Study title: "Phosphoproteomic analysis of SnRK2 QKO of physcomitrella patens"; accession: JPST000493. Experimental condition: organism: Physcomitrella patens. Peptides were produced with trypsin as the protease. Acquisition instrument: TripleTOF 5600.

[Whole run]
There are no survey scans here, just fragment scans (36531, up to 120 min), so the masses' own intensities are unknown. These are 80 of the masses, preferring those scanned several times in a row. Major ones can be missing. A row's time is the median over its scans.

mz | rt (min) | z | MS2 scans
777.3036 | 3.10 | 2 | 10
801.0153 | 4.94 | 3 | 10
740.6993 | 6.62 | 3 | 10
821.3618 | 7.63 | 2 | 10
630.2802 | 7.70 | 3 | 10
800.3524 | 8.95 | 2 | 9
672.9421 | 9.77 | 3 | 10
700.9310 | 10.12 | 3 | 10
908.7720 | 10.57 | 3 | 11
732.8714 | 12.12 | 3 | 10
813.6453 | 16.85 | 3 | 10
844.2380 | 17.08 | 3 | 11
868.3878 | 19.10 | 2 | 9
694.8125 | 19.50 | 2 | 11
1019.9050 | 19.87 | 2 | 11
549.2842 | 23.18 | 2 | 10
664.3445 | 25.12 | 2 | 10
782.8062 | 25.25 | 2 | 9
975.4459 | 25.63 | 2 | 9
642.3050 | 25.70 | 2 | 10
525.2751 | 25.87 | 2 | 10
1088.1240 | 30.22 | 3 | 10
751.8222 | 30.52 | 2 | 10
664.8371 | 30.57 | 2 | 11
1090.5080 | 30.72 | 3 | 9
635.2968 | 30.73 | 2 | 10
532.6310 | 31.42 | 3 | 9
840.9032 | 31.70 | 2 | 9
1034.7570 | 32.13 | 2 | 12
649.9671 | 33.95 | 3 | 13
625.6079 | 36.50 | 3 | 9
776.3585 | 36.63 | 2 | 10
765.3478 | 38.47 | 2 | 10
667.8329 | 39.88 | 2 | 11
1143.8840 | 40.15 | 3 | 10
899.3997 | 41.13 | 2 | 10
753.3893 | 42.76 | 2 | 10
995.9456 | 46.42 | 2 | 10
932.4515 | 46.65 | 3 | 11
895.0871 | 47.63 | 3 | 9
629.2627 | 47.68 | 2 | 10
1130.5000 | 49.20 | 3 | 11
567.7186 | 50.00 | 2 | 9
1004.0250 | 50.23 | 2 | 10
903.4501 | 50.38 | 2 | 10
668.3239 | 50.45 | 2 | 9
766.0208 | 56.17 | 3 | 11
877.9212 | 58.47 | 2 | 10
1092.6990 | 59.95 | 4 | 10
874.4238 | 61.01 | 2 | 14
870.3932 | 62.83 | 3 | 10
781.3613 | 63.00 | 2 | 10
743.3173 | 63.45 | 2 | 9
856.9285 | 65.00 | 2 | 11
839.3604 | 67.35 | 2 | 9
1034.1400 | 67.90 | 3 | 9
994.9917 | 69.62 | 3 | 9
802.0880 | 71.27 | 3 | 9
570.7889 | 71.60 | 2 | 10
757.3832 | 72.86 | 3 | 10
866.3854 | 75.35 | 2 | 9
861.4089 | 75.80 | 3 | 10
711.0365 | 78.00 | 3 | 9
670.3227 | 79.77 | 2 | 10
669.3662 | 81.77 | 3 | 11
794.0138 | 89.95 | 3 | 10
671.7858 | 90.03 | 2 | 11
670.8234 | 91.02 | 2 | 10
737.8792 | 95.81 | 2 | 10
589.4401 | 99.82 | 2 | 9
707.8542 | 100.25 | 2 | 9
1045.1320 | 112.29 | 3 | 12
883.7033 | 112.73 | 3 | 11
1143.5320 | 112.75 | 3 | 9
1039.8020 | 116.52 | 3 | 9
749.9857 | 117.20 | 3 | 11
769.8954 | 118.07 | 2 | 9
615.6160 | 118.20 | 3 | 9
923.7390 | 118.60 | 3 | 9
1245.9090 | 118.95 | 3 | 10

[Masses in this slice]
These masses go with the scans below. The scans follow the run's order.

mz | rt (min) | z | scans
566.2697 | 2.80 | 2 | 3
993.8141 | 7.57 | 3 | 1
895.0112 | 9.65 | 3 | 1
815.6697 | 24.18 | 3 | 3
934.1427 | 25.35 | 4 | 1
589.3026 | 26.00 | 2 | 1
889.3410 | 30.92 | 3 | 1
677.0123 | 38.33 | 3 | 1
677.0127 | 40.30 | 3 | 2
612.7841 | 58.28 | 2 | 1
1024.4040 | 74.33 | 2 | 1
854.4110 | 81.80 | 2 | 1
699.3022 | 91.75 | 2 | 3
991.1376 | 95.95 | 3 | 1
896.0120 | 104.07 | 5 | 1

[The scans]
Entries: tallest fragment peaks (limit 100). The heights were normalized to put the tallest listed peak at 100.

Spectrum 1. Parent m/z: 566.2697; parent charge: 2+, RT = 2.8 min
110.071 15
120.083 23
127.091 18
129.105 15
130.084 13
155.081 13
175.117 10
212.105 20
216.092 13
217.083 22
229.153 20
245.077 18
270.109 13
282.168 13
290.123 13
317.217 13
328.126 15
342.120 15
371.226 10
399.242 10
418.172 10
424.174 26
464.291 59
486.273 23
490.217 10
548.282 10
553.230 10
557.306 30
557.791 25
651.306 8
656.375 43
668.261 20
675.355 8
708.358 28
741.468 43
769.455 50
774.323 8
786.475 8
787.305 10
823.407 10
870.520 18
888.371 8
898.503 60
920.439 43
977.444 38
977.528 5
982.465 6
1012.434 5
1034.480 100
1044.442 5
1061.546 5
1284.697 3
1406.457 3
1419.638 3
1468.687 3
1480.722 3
Assignment: PGGPDEDFGIK, 0.99
Annotation: 120.08 [Imm-F], 130.08 [y1-NH3], 155.08 [b2], 212.11 [b3], 270.11 [GPD internal], 317.22 [y3], 424.17 [b5], 464.29 [y4], 553.23 [b6], 668.26 [b7], 708.36 [y6], 920.44 [y8], 977.44 [y9], 1034.48 [y10]

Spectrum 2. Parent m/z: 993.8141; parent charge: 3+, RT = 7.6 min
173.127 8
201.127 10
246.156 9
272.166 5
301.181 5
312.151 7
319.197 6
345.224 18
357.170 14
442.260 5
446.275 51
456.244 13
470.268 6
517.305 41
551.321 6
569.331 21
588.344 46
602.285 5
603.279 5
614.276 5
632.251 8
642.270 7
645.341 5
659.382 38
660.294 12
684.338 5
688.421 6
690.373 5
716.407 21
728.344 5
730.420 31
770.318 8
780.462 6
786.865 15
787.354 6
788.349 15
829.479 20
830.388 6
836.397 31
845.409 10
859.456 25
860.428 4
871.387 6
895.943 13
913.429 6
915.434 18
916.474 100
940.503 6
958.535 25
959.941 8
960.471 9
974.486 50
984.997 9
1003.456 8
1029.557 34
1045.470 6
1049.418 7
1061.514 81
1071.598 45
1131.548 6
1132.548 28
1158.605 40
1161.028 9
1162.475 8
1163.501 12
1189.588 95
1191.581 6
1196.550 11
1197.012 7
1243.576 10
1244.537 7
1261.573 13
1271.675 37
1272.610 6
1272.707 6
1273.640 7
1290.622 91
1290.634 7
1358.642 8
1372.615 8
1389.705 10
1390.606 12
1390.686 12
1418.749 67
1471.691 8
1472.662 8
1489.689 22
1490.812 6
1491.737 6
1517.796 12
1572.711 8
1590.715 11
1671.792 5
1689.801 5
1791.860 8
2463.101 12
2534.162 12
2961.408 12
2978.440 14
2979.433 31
Assignment: SIASDGEGATC[Carbamidomethyl]LVEVTVTGASDEAAAATVAR, 0.99
Annotation: 173.13 [a2], 201.13 [b2], 246.16 [y2], 345.22 [y3], 446.28 [y4], 517.31 [y5], 588.34 [y6], 642.27 [b7-H2O], 659.38 [y7], 660.29 [b7], 730.42 [y8], 770.32 [b9-H2O], 788.35 [b9], 859.46 [y9], 871.39 [b10-H2O], 974.49 [y10], 1049.42 [b11], 1061.51 [y11], 1132.55 [y12], 1189.59 [y13], 1243.58 [b13-H2O], 1261.57 [b13], 1272.61 [y14-H2O], 1290.63 [y14], 1372.62 [b14-H2O], 1389.71 [y15], 1390.61 [b14], 1471.69 [b15-H2O], 1489.69 [b15], 1572.71 [b16-H2O], 1590.72 [b16], 1671.79 [b17-H2O], 1689.80 [b17], 2463.10 [b26], 2534.16 [b27], 2979.43 [precursor]
Likely also present: ALGDLVFIELPEGGSAVTAK, 2+, precursor 994.04. Ions: 319.20 [y3], 569.33 [b6], 690.37 [y8], 829.48 [b8], 916.47 [y10], 1029.56 [y11], 1158.61 [y12], 1271.68 [y13], 1418.75 [y14]

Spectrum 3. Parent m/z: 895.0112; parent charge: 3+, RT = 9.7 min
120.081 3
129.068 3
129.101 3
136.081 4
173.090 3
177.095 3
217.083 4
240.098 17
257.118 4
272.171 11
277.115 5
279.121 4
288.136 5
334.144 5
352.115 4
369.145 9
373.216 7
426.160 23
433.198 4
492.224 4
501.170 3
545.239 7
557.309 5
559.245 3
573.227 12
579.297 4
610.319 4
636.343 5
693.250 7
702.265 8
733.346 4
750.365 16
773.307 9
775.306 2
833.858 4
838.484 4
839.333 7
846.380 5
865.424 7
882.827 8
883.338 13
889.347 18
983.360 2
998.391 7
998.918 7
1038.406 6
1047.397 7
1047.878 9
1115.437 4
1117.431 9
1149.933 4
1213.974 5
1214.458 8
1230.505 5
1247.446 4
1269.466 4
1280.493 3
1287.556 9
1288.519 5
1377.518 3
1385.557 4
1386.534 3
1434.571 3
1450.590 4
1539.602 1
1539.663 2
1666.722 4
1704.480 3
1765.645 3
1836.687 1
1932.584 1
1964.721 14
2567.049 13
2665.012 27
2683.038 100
Assignment: QQEGFEAESEYGDSYDNGS[Phospho]HTPR, 0.98
Annotation: 120.08 [Imm-F], 240.10 [b2-NH3], 272.17 [y2], 369.15 [b3-NH3], 373.22 [y3], 426.16 [b4-NH3], 433.20 [y8-H3PO4^2], 573.23 [b5-NH3], 579.30 [y5-H3PO4], 693.25 [y12^2], 702.27 [b6-NH3], 750.37 [y7-H3PO4], 773.31 [b7-NH3], 882.83 [y15^2], 889.35 [precursor-NH3^3], 998.39 [y18-H3PO4^2], 1047.40 [y18^2], 1117.43 [b10-H2O], 1213.97 [y21^2], 1230.51 [y11-H3PO4], 1269.47 [y22-NH3^2], 1280.49 [b11-H2O], 1287.56 [y12-H3PO4], 1450.59 [y13-H3PO4], 1539.60 [b14-H2O], 1964.72 [y17]

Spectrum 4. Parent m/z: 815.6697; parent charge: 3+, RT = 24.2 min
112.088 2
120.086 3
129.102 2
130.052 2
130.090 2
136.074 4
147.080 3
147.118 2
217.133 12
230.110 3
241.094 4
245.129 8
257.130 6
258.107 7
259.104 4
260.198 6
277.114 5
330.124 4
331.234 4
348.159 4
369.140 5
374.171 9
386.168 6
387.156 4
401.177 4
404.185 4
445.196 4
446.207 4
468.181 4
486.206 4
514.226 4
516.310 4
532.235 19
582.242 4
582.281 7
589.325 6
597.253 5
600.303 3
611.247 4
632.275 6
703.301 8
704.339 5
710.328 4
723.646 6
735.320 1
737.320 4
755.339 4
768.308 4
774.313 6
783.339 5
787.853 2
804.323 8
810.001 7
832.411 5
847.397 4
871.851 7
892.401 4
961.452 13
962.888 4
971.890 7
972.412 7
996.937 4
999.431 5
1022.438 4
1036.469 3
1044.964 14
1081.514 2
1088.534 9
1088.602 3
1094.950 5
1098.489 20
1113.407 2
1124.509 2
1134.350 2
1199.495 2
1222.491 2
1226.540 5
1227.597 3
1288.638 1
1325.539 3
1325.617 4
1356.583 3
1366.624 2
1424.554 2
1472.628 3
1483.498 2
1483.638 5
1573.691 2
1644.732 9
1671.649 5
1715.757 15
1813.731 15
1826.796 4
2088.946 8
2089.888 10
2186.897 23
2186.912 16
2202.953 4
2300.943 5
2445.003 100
Assignment: GSNPFEAATM[Oxidation]GS[Phospho]THEQDEEALK, 0.70; alternatively GSNPFEAATM[Oxidation]GST[Phospho]HEQDEEALK, 0.15; alternatively GSNPFEAAT[Phospho]M[Oxidation]GSTHEQDEEALK, 0.10
Annotation for the leading candidate: 129.10 [y1-H2O], 241.09 [b3-H2O], 259.10 [b3], 260.20 [y2], 331.23 [y3], 348.16 [FEA internal], 374.17 [PFE internal], 446.21 [SNPF internal], 486.21 [b5-NH3], 589.33 [y5], 632.28 [b6], 703.30 [b7], 704.34 [y6], 810.00 [precursor-NH3^3], 832.41 [y7], 871.85 [y15^2], 961.45 [y8], 962.89 [y17-H2O^2], 971.89 [y17^2], 1022.44 [b10], 1044.96 [y19-H3PO4^2], 1098.49 [y9], 1325.62 [y12-H3PO4], 1472.63 [y13-H3PO4], 1573.69 [y14-H3PO4], 1644.73 [y15-H3PO4], 1671.65 [y14], 1715.76 [y16-H3PO4], 1813.73 [y16], 2088.95 [y19-H3PO4], 2186.90 [y19], 2202.95 [y20-H3PO4], 2300.94 [y20], 2445.00 [precursor]

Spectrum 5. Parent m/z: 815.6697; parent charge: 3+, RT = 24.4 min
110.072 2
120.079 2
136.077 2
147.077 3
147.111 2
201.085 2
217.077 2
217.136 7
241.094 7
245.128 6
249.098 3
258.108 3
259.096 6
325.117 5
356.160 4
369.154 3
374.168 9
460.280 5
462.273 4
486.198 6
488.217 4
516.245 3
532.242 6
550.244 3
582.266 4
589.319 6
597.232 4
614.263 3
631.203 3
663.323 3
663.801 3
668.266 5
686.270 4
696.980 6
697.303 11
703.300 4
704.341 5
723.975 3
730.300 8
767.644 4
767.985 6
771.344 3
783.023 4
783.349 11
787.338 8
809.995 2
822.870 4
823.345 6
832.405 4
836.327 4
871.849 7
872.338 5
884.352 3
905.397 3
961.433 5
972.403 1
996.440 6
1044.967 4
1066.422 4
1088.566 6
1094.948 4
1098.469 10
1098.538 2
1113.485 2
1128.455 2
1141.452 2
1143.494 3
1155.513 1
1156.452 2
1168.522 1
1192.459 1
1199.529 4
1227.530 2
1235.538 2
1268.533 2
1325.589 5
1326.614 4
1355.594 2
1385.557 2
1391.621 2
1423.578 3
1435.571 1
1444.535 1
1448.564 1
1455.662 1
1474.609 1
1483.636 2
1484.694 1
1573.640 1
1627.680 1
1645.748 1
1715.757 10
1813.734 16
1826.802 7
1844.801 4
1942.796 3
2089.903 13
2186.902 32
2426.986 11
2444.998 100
Assignment: GSNPFEAATM[Oxidation]GS[Phospho]THEQDEEALK, 0.60; alternatively GSNPFEAATM[Oxidation]GST[Phospho]HEQDEEALK, 0.35
Annotation for the leading candidate: 110.07 [Imm-H], 120.08 [Imm-F], 147.11 [y1], 241.09 [b3-H2O], 356.16 [b4], 374.17 [PFE internal], 460.28 [y4], 486.20 [b5-NH3], 488.22 [NPFE internal], 516.25 [PFEAA internal], 589.32 [y5], 614.26 [b6-H2O], 686.27 [b7-NH3], 703.30 [b7], 704.34 [y6], 783.02 [precursor-H3PO4^3], 787.34 [y14-H3PO4^2], 810.00 [precursor-NH3^3], 822.87 [y15-H3PO4^2], 832.41 [y7], 836.33 [y14^2], 871.85 [y15^2], 961.43 [y8], 996.44 [y18-H3PO4^2], 1044.97 [y19-H3PO4^2], 1141.45 [b21-NH3^2], 1325.59 [y12-H3PO4], 1423.58 [y12], 1715.76 [y16-H3PO4], 1813.73 [y16], 1844.80 [y17-H3PO4], 1942.80 [y17], 2186.90 [y19], 2445.00 [precursor]

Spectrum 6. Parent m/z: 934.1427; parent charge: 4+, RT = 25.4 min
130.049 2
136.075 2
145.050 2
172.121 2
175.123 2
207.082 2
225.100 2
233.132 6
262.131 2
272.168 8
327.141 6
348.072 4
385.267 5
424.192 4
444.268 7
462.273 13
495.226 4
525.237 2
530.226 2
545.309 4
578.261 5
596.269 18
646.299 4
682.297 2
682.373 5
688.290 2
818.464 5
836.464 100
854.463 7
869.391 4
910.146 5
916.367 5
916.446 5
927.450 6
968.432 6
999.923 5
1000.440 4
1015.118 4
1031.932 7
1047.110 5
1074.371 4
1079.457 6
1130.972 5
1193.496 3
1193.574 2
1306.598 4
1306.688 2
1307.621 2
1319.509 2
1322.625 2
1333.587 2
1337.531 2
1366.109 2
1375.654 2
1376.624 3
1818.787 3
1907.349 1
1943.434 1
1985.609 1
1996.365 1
Assignment: TPYYAPDVGDGGLS[Phospho]PTPDDDRM[Oxidation]QM[Oxidation]DSASHAEAVR, 0.85
Annotation: 136.08 [Imm-Y], 495.23 [PYYA internal], 525.24 [b4], 545.31 [y5], 578.26 [b5-H2O], 596.27 [b5], 682.37 [y6], 688.29 [y18^3], 927.45 [y9], 1031.93 [y18^2], 1079.46 [b10], 1130.97 [y20^2], 1193.50 [b12], 1306.60 [b13], 1319.51 [y24-NH3^2], 1337.53 [b24-H2O^2]

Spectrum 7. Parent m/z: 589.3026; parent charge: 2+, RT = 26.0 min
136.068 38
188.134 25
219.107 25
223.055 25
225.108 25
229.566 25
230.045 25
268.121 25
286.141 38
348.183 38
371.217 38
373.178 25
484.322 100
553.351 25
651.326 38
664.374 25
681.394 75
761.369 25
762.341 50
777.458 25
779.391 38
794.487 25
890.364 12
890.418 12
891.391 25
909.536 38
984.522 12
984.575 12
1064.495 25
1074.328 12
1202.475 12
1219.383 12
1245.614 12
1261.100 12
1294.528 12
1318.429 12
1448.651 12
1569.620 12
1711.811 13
Assignment: LGDLQS[Phospho]PVLR, 0.99
Annotation: 286.14 [b3], 484.32 [y4], 553.35 [y5-H3PO4], 651.33 [y5], 681.39 [y6-H3PO4], 761.37 [y6-H2O], 762.34 [y6-NH3], 779.39 [y6], 794.49 [y7-H3PO4], 890.42 [b8], 909.54 [y8-H3PO4], 1064.50 [y9]

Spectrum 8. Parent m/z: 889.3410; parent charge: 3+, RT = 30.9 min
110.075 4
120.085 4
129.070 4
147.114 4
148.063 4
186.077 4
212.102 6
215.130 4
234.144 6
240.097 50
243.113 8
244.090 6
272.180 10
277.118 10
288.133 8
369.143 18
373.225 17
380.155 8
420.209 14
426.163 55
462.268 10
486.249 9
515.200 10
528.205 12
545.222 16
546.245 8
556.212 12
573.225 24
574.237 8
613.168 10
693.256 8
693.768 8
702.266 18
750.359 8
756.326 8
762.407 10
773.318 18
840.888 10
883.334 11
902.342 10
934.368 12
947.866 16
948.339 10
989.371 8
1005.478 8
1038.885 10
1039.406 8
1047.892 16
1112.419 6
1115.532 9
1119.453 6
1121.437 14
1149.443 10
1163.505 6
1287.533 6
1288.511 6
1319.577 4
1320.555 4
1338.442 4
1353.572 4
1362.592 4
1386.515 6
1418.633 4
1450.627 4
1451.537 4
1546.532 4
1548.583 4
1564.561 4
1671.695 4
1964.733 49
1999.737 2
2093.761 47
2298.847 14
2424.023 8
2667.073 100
Relative to scan 3, this peptide measures about 17.01 Da lighter. Recurring here: that scan's y3, y12^2 and y17.
Assignment: [Gln->pyro-Glu]-QQEGFEAESEYGDSYDNGS[Phospho]HTPR, 0.80; alternatively [Gln->pyro-Glu]-QQEGFEAESEYGDSYDNGSHT[Phospho]PR, 0.10
Annotation for the leading candidate: 212.10 [a2], 240.10 [b2], 277.12 [FE internal], 369.14 [b3], 373.23 [y3], 426.16 [b4], 556.21 [b5-NH3], 573.23 [b5], 693.26 [y12^2], 702.27 [b6], 750.36 [y7-H3PO4], 773.32 [b7], 883.33 [precursor-H2O^3], 902.34 [b8], 989.37 [b9], 1038.89 [y18-NH3^2], 1112.42 [y19-NH3^2], 1149.44 [y20^2], 1287.53 [y12-H3PO4], 1450.63 [y13-H3PO4], 1548.58 [y13], 1964.73 [y17], 2093.76 [y18]

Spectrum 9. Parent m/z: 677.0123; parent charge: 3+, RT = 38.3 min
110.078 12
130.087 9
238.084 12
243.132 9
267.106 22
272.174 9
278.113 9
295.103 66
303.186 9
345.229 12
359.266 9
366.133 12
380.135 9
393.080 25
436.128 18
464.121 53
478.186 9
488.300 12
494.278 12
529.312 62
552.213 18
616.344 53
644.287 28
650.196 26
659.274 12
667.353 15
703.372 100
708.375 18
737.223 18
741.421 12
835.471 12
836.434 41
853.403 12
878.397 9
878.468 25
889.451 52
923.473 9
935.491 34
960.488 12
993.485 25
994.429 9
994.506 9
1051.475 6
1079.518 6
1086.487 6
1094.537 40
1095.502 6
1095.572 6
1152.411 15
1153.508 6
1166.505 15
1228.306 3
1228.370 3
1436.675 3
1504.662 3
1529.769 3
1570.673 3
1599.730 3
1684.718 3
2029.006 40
Assignment: LAATHVN[Deamidated]AGVTDDQFEIVK, 0.98
Annotation: 130.09 [y1-NH3], 359.27 [y3], 488.30 [y4], 494.28 [b5], 708.38 [b7], 836.43 [b9], 878.47 [y7], 935.49 [b10], 993.49 [y8], 1094.54 [y9], 1436.68 [y13]

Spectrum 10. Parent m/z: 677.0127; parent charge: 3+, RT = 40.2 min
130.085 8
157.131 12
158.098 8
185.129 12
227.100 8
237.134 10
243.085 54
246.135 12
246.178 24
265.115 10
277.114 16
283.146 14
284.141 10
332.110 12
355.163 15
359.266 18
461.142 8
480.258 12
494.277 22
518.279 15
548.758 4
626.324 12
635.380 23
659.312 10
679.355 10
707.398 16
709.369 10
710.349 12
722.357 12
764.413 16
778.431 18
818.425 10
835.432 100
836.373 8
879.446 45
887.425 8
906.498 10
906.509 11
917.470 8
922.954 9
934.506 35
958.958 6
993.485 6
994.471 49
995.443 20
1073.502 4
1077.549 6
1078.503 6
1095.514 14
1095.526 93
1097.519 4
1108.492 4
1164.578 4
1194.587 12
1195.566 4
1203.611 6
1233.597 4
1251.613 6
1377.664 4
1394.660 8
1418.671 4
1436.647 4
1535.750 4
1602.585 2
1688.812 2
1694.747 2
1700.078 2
Assignment: LAATHVNAGVTDDQ[Deamidated]FEIVK, 0.99
Annotation: 130.09 [y1-NH3], 157.13 [a2], 185.13 [b2], 237.13 [HV internal], 246.18 [y2], 332.11 [TDD internal], 359.27 [y3], 494.28 [b5], 518.28 [b11^2], 635.38 [y5], 707.40 [b7], 710.35 [y13-NH3^2], 764.41 [y6], 778.43 [b8], 818.43 [b9-NH3], 835.43 [b9], 879.45 [y7], 887.43 [y16^2], 917.47 [b10-NH3], 922.95 [y17^2], 934.51 [b10], 994.47 [y8], 1078.50 [y9-NH3], 1095.53 [y9], 1194.59 [y10], 1233.60 [y11-H2O], 1251.61 [y11], 1394.66 [b14], 1418.67 [y13-H2O], 1535.75 [y14]

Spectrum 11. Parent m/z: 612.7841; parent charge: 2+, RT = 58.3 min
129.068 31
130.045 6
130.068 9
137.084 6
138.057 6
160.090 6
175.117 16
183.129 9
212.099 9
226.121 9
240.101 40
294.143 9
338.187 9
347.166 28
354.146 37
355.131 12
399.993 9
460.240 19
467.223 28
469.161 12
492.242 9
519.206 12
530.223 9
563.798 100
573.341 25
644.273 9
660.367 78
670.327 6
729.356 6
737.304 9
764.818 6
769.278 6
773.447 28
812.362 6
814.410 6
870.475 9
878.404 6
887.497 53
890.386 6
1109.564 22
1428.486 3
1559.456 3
Assignment: [Acetyl]-S[Phospho]QNLSILGDR, 0.99
Annotation: 175.12 [y1], 240.10 [b2-H3PO4], 347.17 [y3], 354.15 [b3-H3PO4], 467.22 [b4-H3PO4], 563.80 [precursor-H3PO4^2], 573.34 [y5], 660.37 [y6], 773.45 [y7], 870.48 [y8-NH3], 878.40 [b7], 887.50 [y8]

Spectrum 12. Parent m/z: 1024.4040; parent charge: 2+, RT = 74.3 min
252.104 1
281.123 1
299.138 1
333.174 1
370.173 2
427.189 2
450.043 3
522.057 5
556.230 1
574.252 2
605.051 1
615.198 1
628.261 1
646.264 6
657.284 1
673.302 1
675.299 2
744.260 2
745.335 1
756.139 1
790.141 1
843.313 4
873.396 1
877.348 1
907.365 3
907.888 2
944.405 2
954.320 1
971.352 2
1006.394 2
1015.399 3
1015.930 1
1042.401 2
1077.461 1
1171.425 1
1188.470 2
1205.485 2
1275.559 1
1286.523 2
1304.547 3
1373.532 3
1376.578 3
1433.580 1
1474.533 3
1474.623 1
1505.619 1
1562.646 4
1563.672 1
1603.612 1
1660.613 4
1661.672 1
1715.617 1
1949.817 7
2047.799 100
Assignment: SAASAGETSDEAQVES[Phospho]DGEK, 0.99
Annotation: 299.14 [b4-H2O], 333.17 [y3], 370.17 [b5-H2O], 427.19 [b6-H2O], 556.23 [b7-H2O], 574.25 [b7], 615.20 [y5], 646.26 [y6-H3PO4], 657.28 [b8-H2O], 675.30 [b8], 745.34 [y7-H3PO4], 843.31 [y7], 873.40 [y8-H3PO4], 877.35 [b10], 971.35 [y8], 1006.39 [b11], 1015.40 [precursor-H2O^2], 1042.40 [y9], 1171.43 [y10], 1188.47 [b13-NH3], 1205.49 [b13], 1286.52 [b14-H2O], 1304.55 [b14], 1373.53 [y12], 1376.58 [y13-H3PO4], 1433.58 [b15], 1474.53 [y13], 1505.62 [y14-H3PO4], 1562.65 [y15-H3PO4], 1603.61 [y14], 1660.61 [y15], 1715.62 [b17]

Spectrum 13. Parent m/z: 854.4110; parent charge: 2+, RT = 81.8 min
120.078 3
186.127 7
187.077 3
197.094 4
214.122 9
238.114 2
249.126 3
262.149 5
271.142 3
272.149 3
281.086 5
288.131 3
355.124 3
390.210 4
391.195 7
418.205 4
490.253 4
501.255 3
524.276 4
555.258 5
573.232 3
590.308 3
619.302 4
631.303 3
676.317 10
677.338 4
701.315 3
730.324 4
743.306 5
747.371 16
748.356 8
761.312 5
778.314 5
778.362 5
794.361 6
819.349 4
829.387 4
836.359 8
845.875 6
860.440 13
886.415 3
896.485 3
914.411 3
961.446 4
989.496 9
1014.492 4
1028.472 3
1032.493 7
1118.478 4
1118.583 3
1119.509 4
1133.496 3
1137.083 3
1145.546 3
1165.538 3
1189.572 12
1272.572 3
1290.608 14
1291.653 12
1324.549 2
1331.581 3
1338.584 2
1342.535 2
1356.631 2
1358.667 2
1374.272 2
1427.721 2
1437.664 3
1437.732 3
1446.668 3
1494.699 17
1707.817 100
Assignment: NVGFTAEQ[Deamidated]LAGEVESR, 0.99
Annotation: 120.08 [Imm-F], 186.13 [a2], 197.09 [b2-NH3], 214.12 [b2], 262.15 [y2], 271.14 [b3], 390.21 [a4], 391.20 [y3], 418.21 [b4], 490.25 [y4], 501.26 [b5-H2O], 619.30 [y5], 676.32 [y6], 701.32 [b7-H2O], 730.32 [y7-NH3], 747.37 [y7], 860.44 [y8], 961.45 [b9], 989.50 [y9], 1014.49 [b10-H2O], 1032.49 [b10], 1189.57 [y11], 1290.61 [y12], 1437.66 [y13], 1446.67 [b14], 1494.70 [y14], 1707.82 [precursor]

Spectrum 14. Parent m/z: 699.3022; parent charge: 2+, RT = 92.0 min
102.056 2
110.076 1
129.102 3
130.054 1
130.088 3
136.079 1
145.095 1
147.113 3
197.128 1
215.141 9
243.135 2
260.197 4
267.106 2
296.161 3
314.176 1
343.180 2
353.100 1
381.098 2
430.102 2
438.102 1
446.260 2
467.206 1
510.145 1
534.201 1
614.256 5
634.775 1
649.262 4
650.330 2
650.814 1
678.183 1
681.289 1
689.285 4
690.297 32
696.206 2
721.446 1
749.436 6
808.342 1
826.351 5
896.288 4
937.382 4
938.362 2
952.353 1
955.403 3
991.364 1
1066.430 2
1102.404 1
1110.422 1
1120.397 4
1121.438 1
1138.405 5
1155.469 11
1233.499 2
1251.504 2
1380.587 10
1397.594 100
Assignment: ELAEEHY[Phospho]GELK, 0.99
Annotation: 102.06 [a1], 129.10 [y1-H2O], 130.09 [y1-NH3], 147.11 [y1], 215.14 [a2], 243.14 [b2], 260.20 [y2], 296.16 [b3-H2O], 314.18 [b3], 353.10 [HY[Phospho]-CO internal], 381.10 [HY[Phospho] internal], 430.10 [Y[Phospho]GE internal], 446.26 [y4], 534.20 [y8-NH3^2], 634.78 [y10^2], 689.29 [y5], 690.30 [precursor-H2O^2], 808.34 [y6-H2O], 826.35 [y6], 937.38 [y7-H2O], 938.36 [y7-NH3], 952.35 [b7], 955.40 [y7], 991.36 [b8-H2O], 1066.43 [y8-H2O], 1110.42 [a9], 1120.40 [b9-H2O], 1138.41 [b9], 1155.47 [y9], 1233.50 [b10-H2O], 1251.50 [b10], 1397.59 [precursor]

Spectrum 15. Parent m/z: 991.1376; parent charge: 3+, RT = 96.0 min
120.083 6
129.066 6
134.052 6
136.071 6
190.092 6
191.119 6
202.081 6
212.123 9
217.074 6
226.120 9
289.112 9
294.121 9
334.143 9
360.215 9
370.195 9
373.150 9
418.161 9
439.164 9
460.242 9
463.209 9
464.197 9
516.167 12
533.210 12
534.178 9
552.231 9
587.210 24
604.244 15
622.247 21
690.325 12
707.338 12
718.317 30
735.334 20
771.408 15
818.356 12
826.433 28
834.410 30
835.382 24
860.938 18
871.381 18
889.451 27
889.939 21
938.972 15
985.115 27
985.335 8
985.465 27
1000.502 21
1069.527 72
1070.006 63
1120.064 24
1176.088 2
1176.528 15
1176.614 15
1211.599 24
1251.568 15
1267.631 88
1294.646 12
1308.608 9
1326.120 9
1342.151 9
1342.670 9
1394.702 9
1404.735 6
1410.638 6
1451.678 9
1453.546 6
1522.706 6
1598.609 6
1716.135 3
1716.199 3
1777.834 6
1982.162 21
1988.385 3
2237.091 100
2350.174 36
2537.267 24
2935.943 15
Assignment: SNSFDAIVC[Carbamidomethyl]TVGGGTTHPEVDKDGPINLA, 0.90
Annotation: 120.08 [Imm-F], 202.08 [b2], 289.11 [b3], 334.14 [FDA internal], 534.18 [b5-NH3], 604.24 [b6-H2O], 622.25 [b6], 707.34 [a7], 718.32 [b7-NH3], 735.33 [b7], 834.41 [b8], 860.94 [y17^2], 889.45 [y18^2], 938.97 [y19^2], 985.47 [precursor-NH3^3], 1069.53 [y21^2], 1176.53 [b11-H2O], 1251.57 [b12], 1267.63 [y12], 1308.61 [b13], 1342.15 [y26^2], 1404.74 [y13], 2237.09 [y22], 2350.17 [y23]

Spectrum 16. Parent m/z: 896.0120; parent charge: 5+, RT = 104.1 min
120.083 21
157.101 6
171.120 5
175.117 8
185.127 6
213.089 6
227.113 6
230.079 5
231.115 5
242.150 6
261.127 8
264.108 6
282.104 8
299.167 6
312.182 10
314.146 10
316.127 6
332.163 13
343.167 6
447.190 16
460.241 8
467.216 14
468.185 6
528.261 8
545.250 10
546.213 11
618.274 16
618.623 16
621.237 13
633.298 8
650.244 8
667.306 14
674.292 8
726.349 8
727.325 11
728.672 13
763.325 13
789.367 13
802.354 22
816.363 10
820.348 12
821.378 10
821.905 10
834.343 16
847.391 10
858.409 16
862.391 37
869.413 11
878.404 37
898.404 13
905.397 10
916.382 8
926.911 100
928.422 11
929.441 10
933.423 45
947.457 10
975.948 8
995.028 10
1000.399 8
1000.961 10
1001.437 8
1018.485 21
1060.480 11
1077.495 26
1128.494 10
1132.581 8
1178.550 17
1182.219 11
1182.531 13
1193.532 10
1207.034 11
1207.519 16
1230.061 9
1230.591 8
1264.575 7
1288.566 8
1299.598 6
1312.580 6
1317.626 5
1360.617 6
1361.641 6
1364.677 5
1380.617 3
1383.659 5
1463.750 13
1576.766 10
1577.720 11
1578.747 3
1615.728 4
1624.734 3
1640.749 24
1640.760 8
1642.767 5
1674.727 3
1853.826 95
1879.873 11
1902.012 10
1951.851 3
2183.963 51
Assignment: IC[Glutathione]VLQAPYADSTQALAINDPSFPDPAM[Oxidation]FTSQHEFHHR, 0.40
Annotation: 120.08 [Imm-F], 175.12 [y1], 312.18 [y2], 332.16 [APY internal], 447.19 [PYAD internal], 618.27 [y15^3], 621.24 [b3], 667.31 [y16^3], 728.67 [y18^3], 862.39 [b5], 878.40 [y14^2], 916.38 [b6-NH3], 926.91 [y15^2], 933.42 [b6], 1060.48 [y8-NH3], 1077.50 [y8], 1178.55 [y9], 1193.53 [b8], 1207.03 [y20^2], 1264.58 [b9], 1640.75 [y13], 1879.87 [b15], 2183.96 [y18]

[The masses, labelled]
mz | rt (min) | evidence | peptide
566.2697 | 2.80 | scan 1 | PGGPDEDFGIK
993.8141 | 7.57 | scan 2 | SIASDGEGATC[Carbamidomethyl]LVEVTVTGASDEAAAATVAR
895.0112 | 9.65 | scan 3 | QQEGFEAESEYGDSYDNGS[Phospho]HTPR
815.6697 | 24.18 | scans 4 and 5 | GSNPFEAATM[Oxidation]GS[Phospho]THEQDEEALK (site uncertain)
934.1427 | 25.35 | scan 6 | TPYYAPDVGDGGLS[Phospho]PTPDDDRM[Oxidation]QM[Oxidation]DSASHAEAVR
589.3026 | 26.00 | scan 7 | LGDLQS[Phospho]PVLR
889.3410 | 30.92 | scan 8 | [Gln->pyro-Glu]-QQEGFEAESEYGDSYDNGS[Phospho]HTPR (site uncertain)
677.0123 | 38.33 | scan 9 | LAATHVN[Deamidated]AGVTDDQFEIVK
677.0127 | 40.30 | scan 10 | LAATHVNAGVTDDQ[Deamidated]FEIVK
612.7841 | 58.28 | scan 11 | [Acetyl]-S[Phospho]QNLSILGDR
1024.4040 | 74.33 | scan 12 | SAASAGETSDEAQVES[Phospho]DGEK
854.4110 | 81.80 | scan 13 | NVGFTAEQ[Deamidated]LAGEVESR
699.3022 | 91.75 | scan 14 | ELAEEHY[Phospho]GELK
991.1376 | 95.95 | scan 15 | SNSFDAIVC[Carbamidomethyl]TVGGGTTHPEVDKDGPINLA
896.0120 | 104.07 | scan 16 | IC[Glutathione]VLQAPYADSTQALAINDPSFPDPAM[Oxidation]FTSQHEFHHR (only a guess)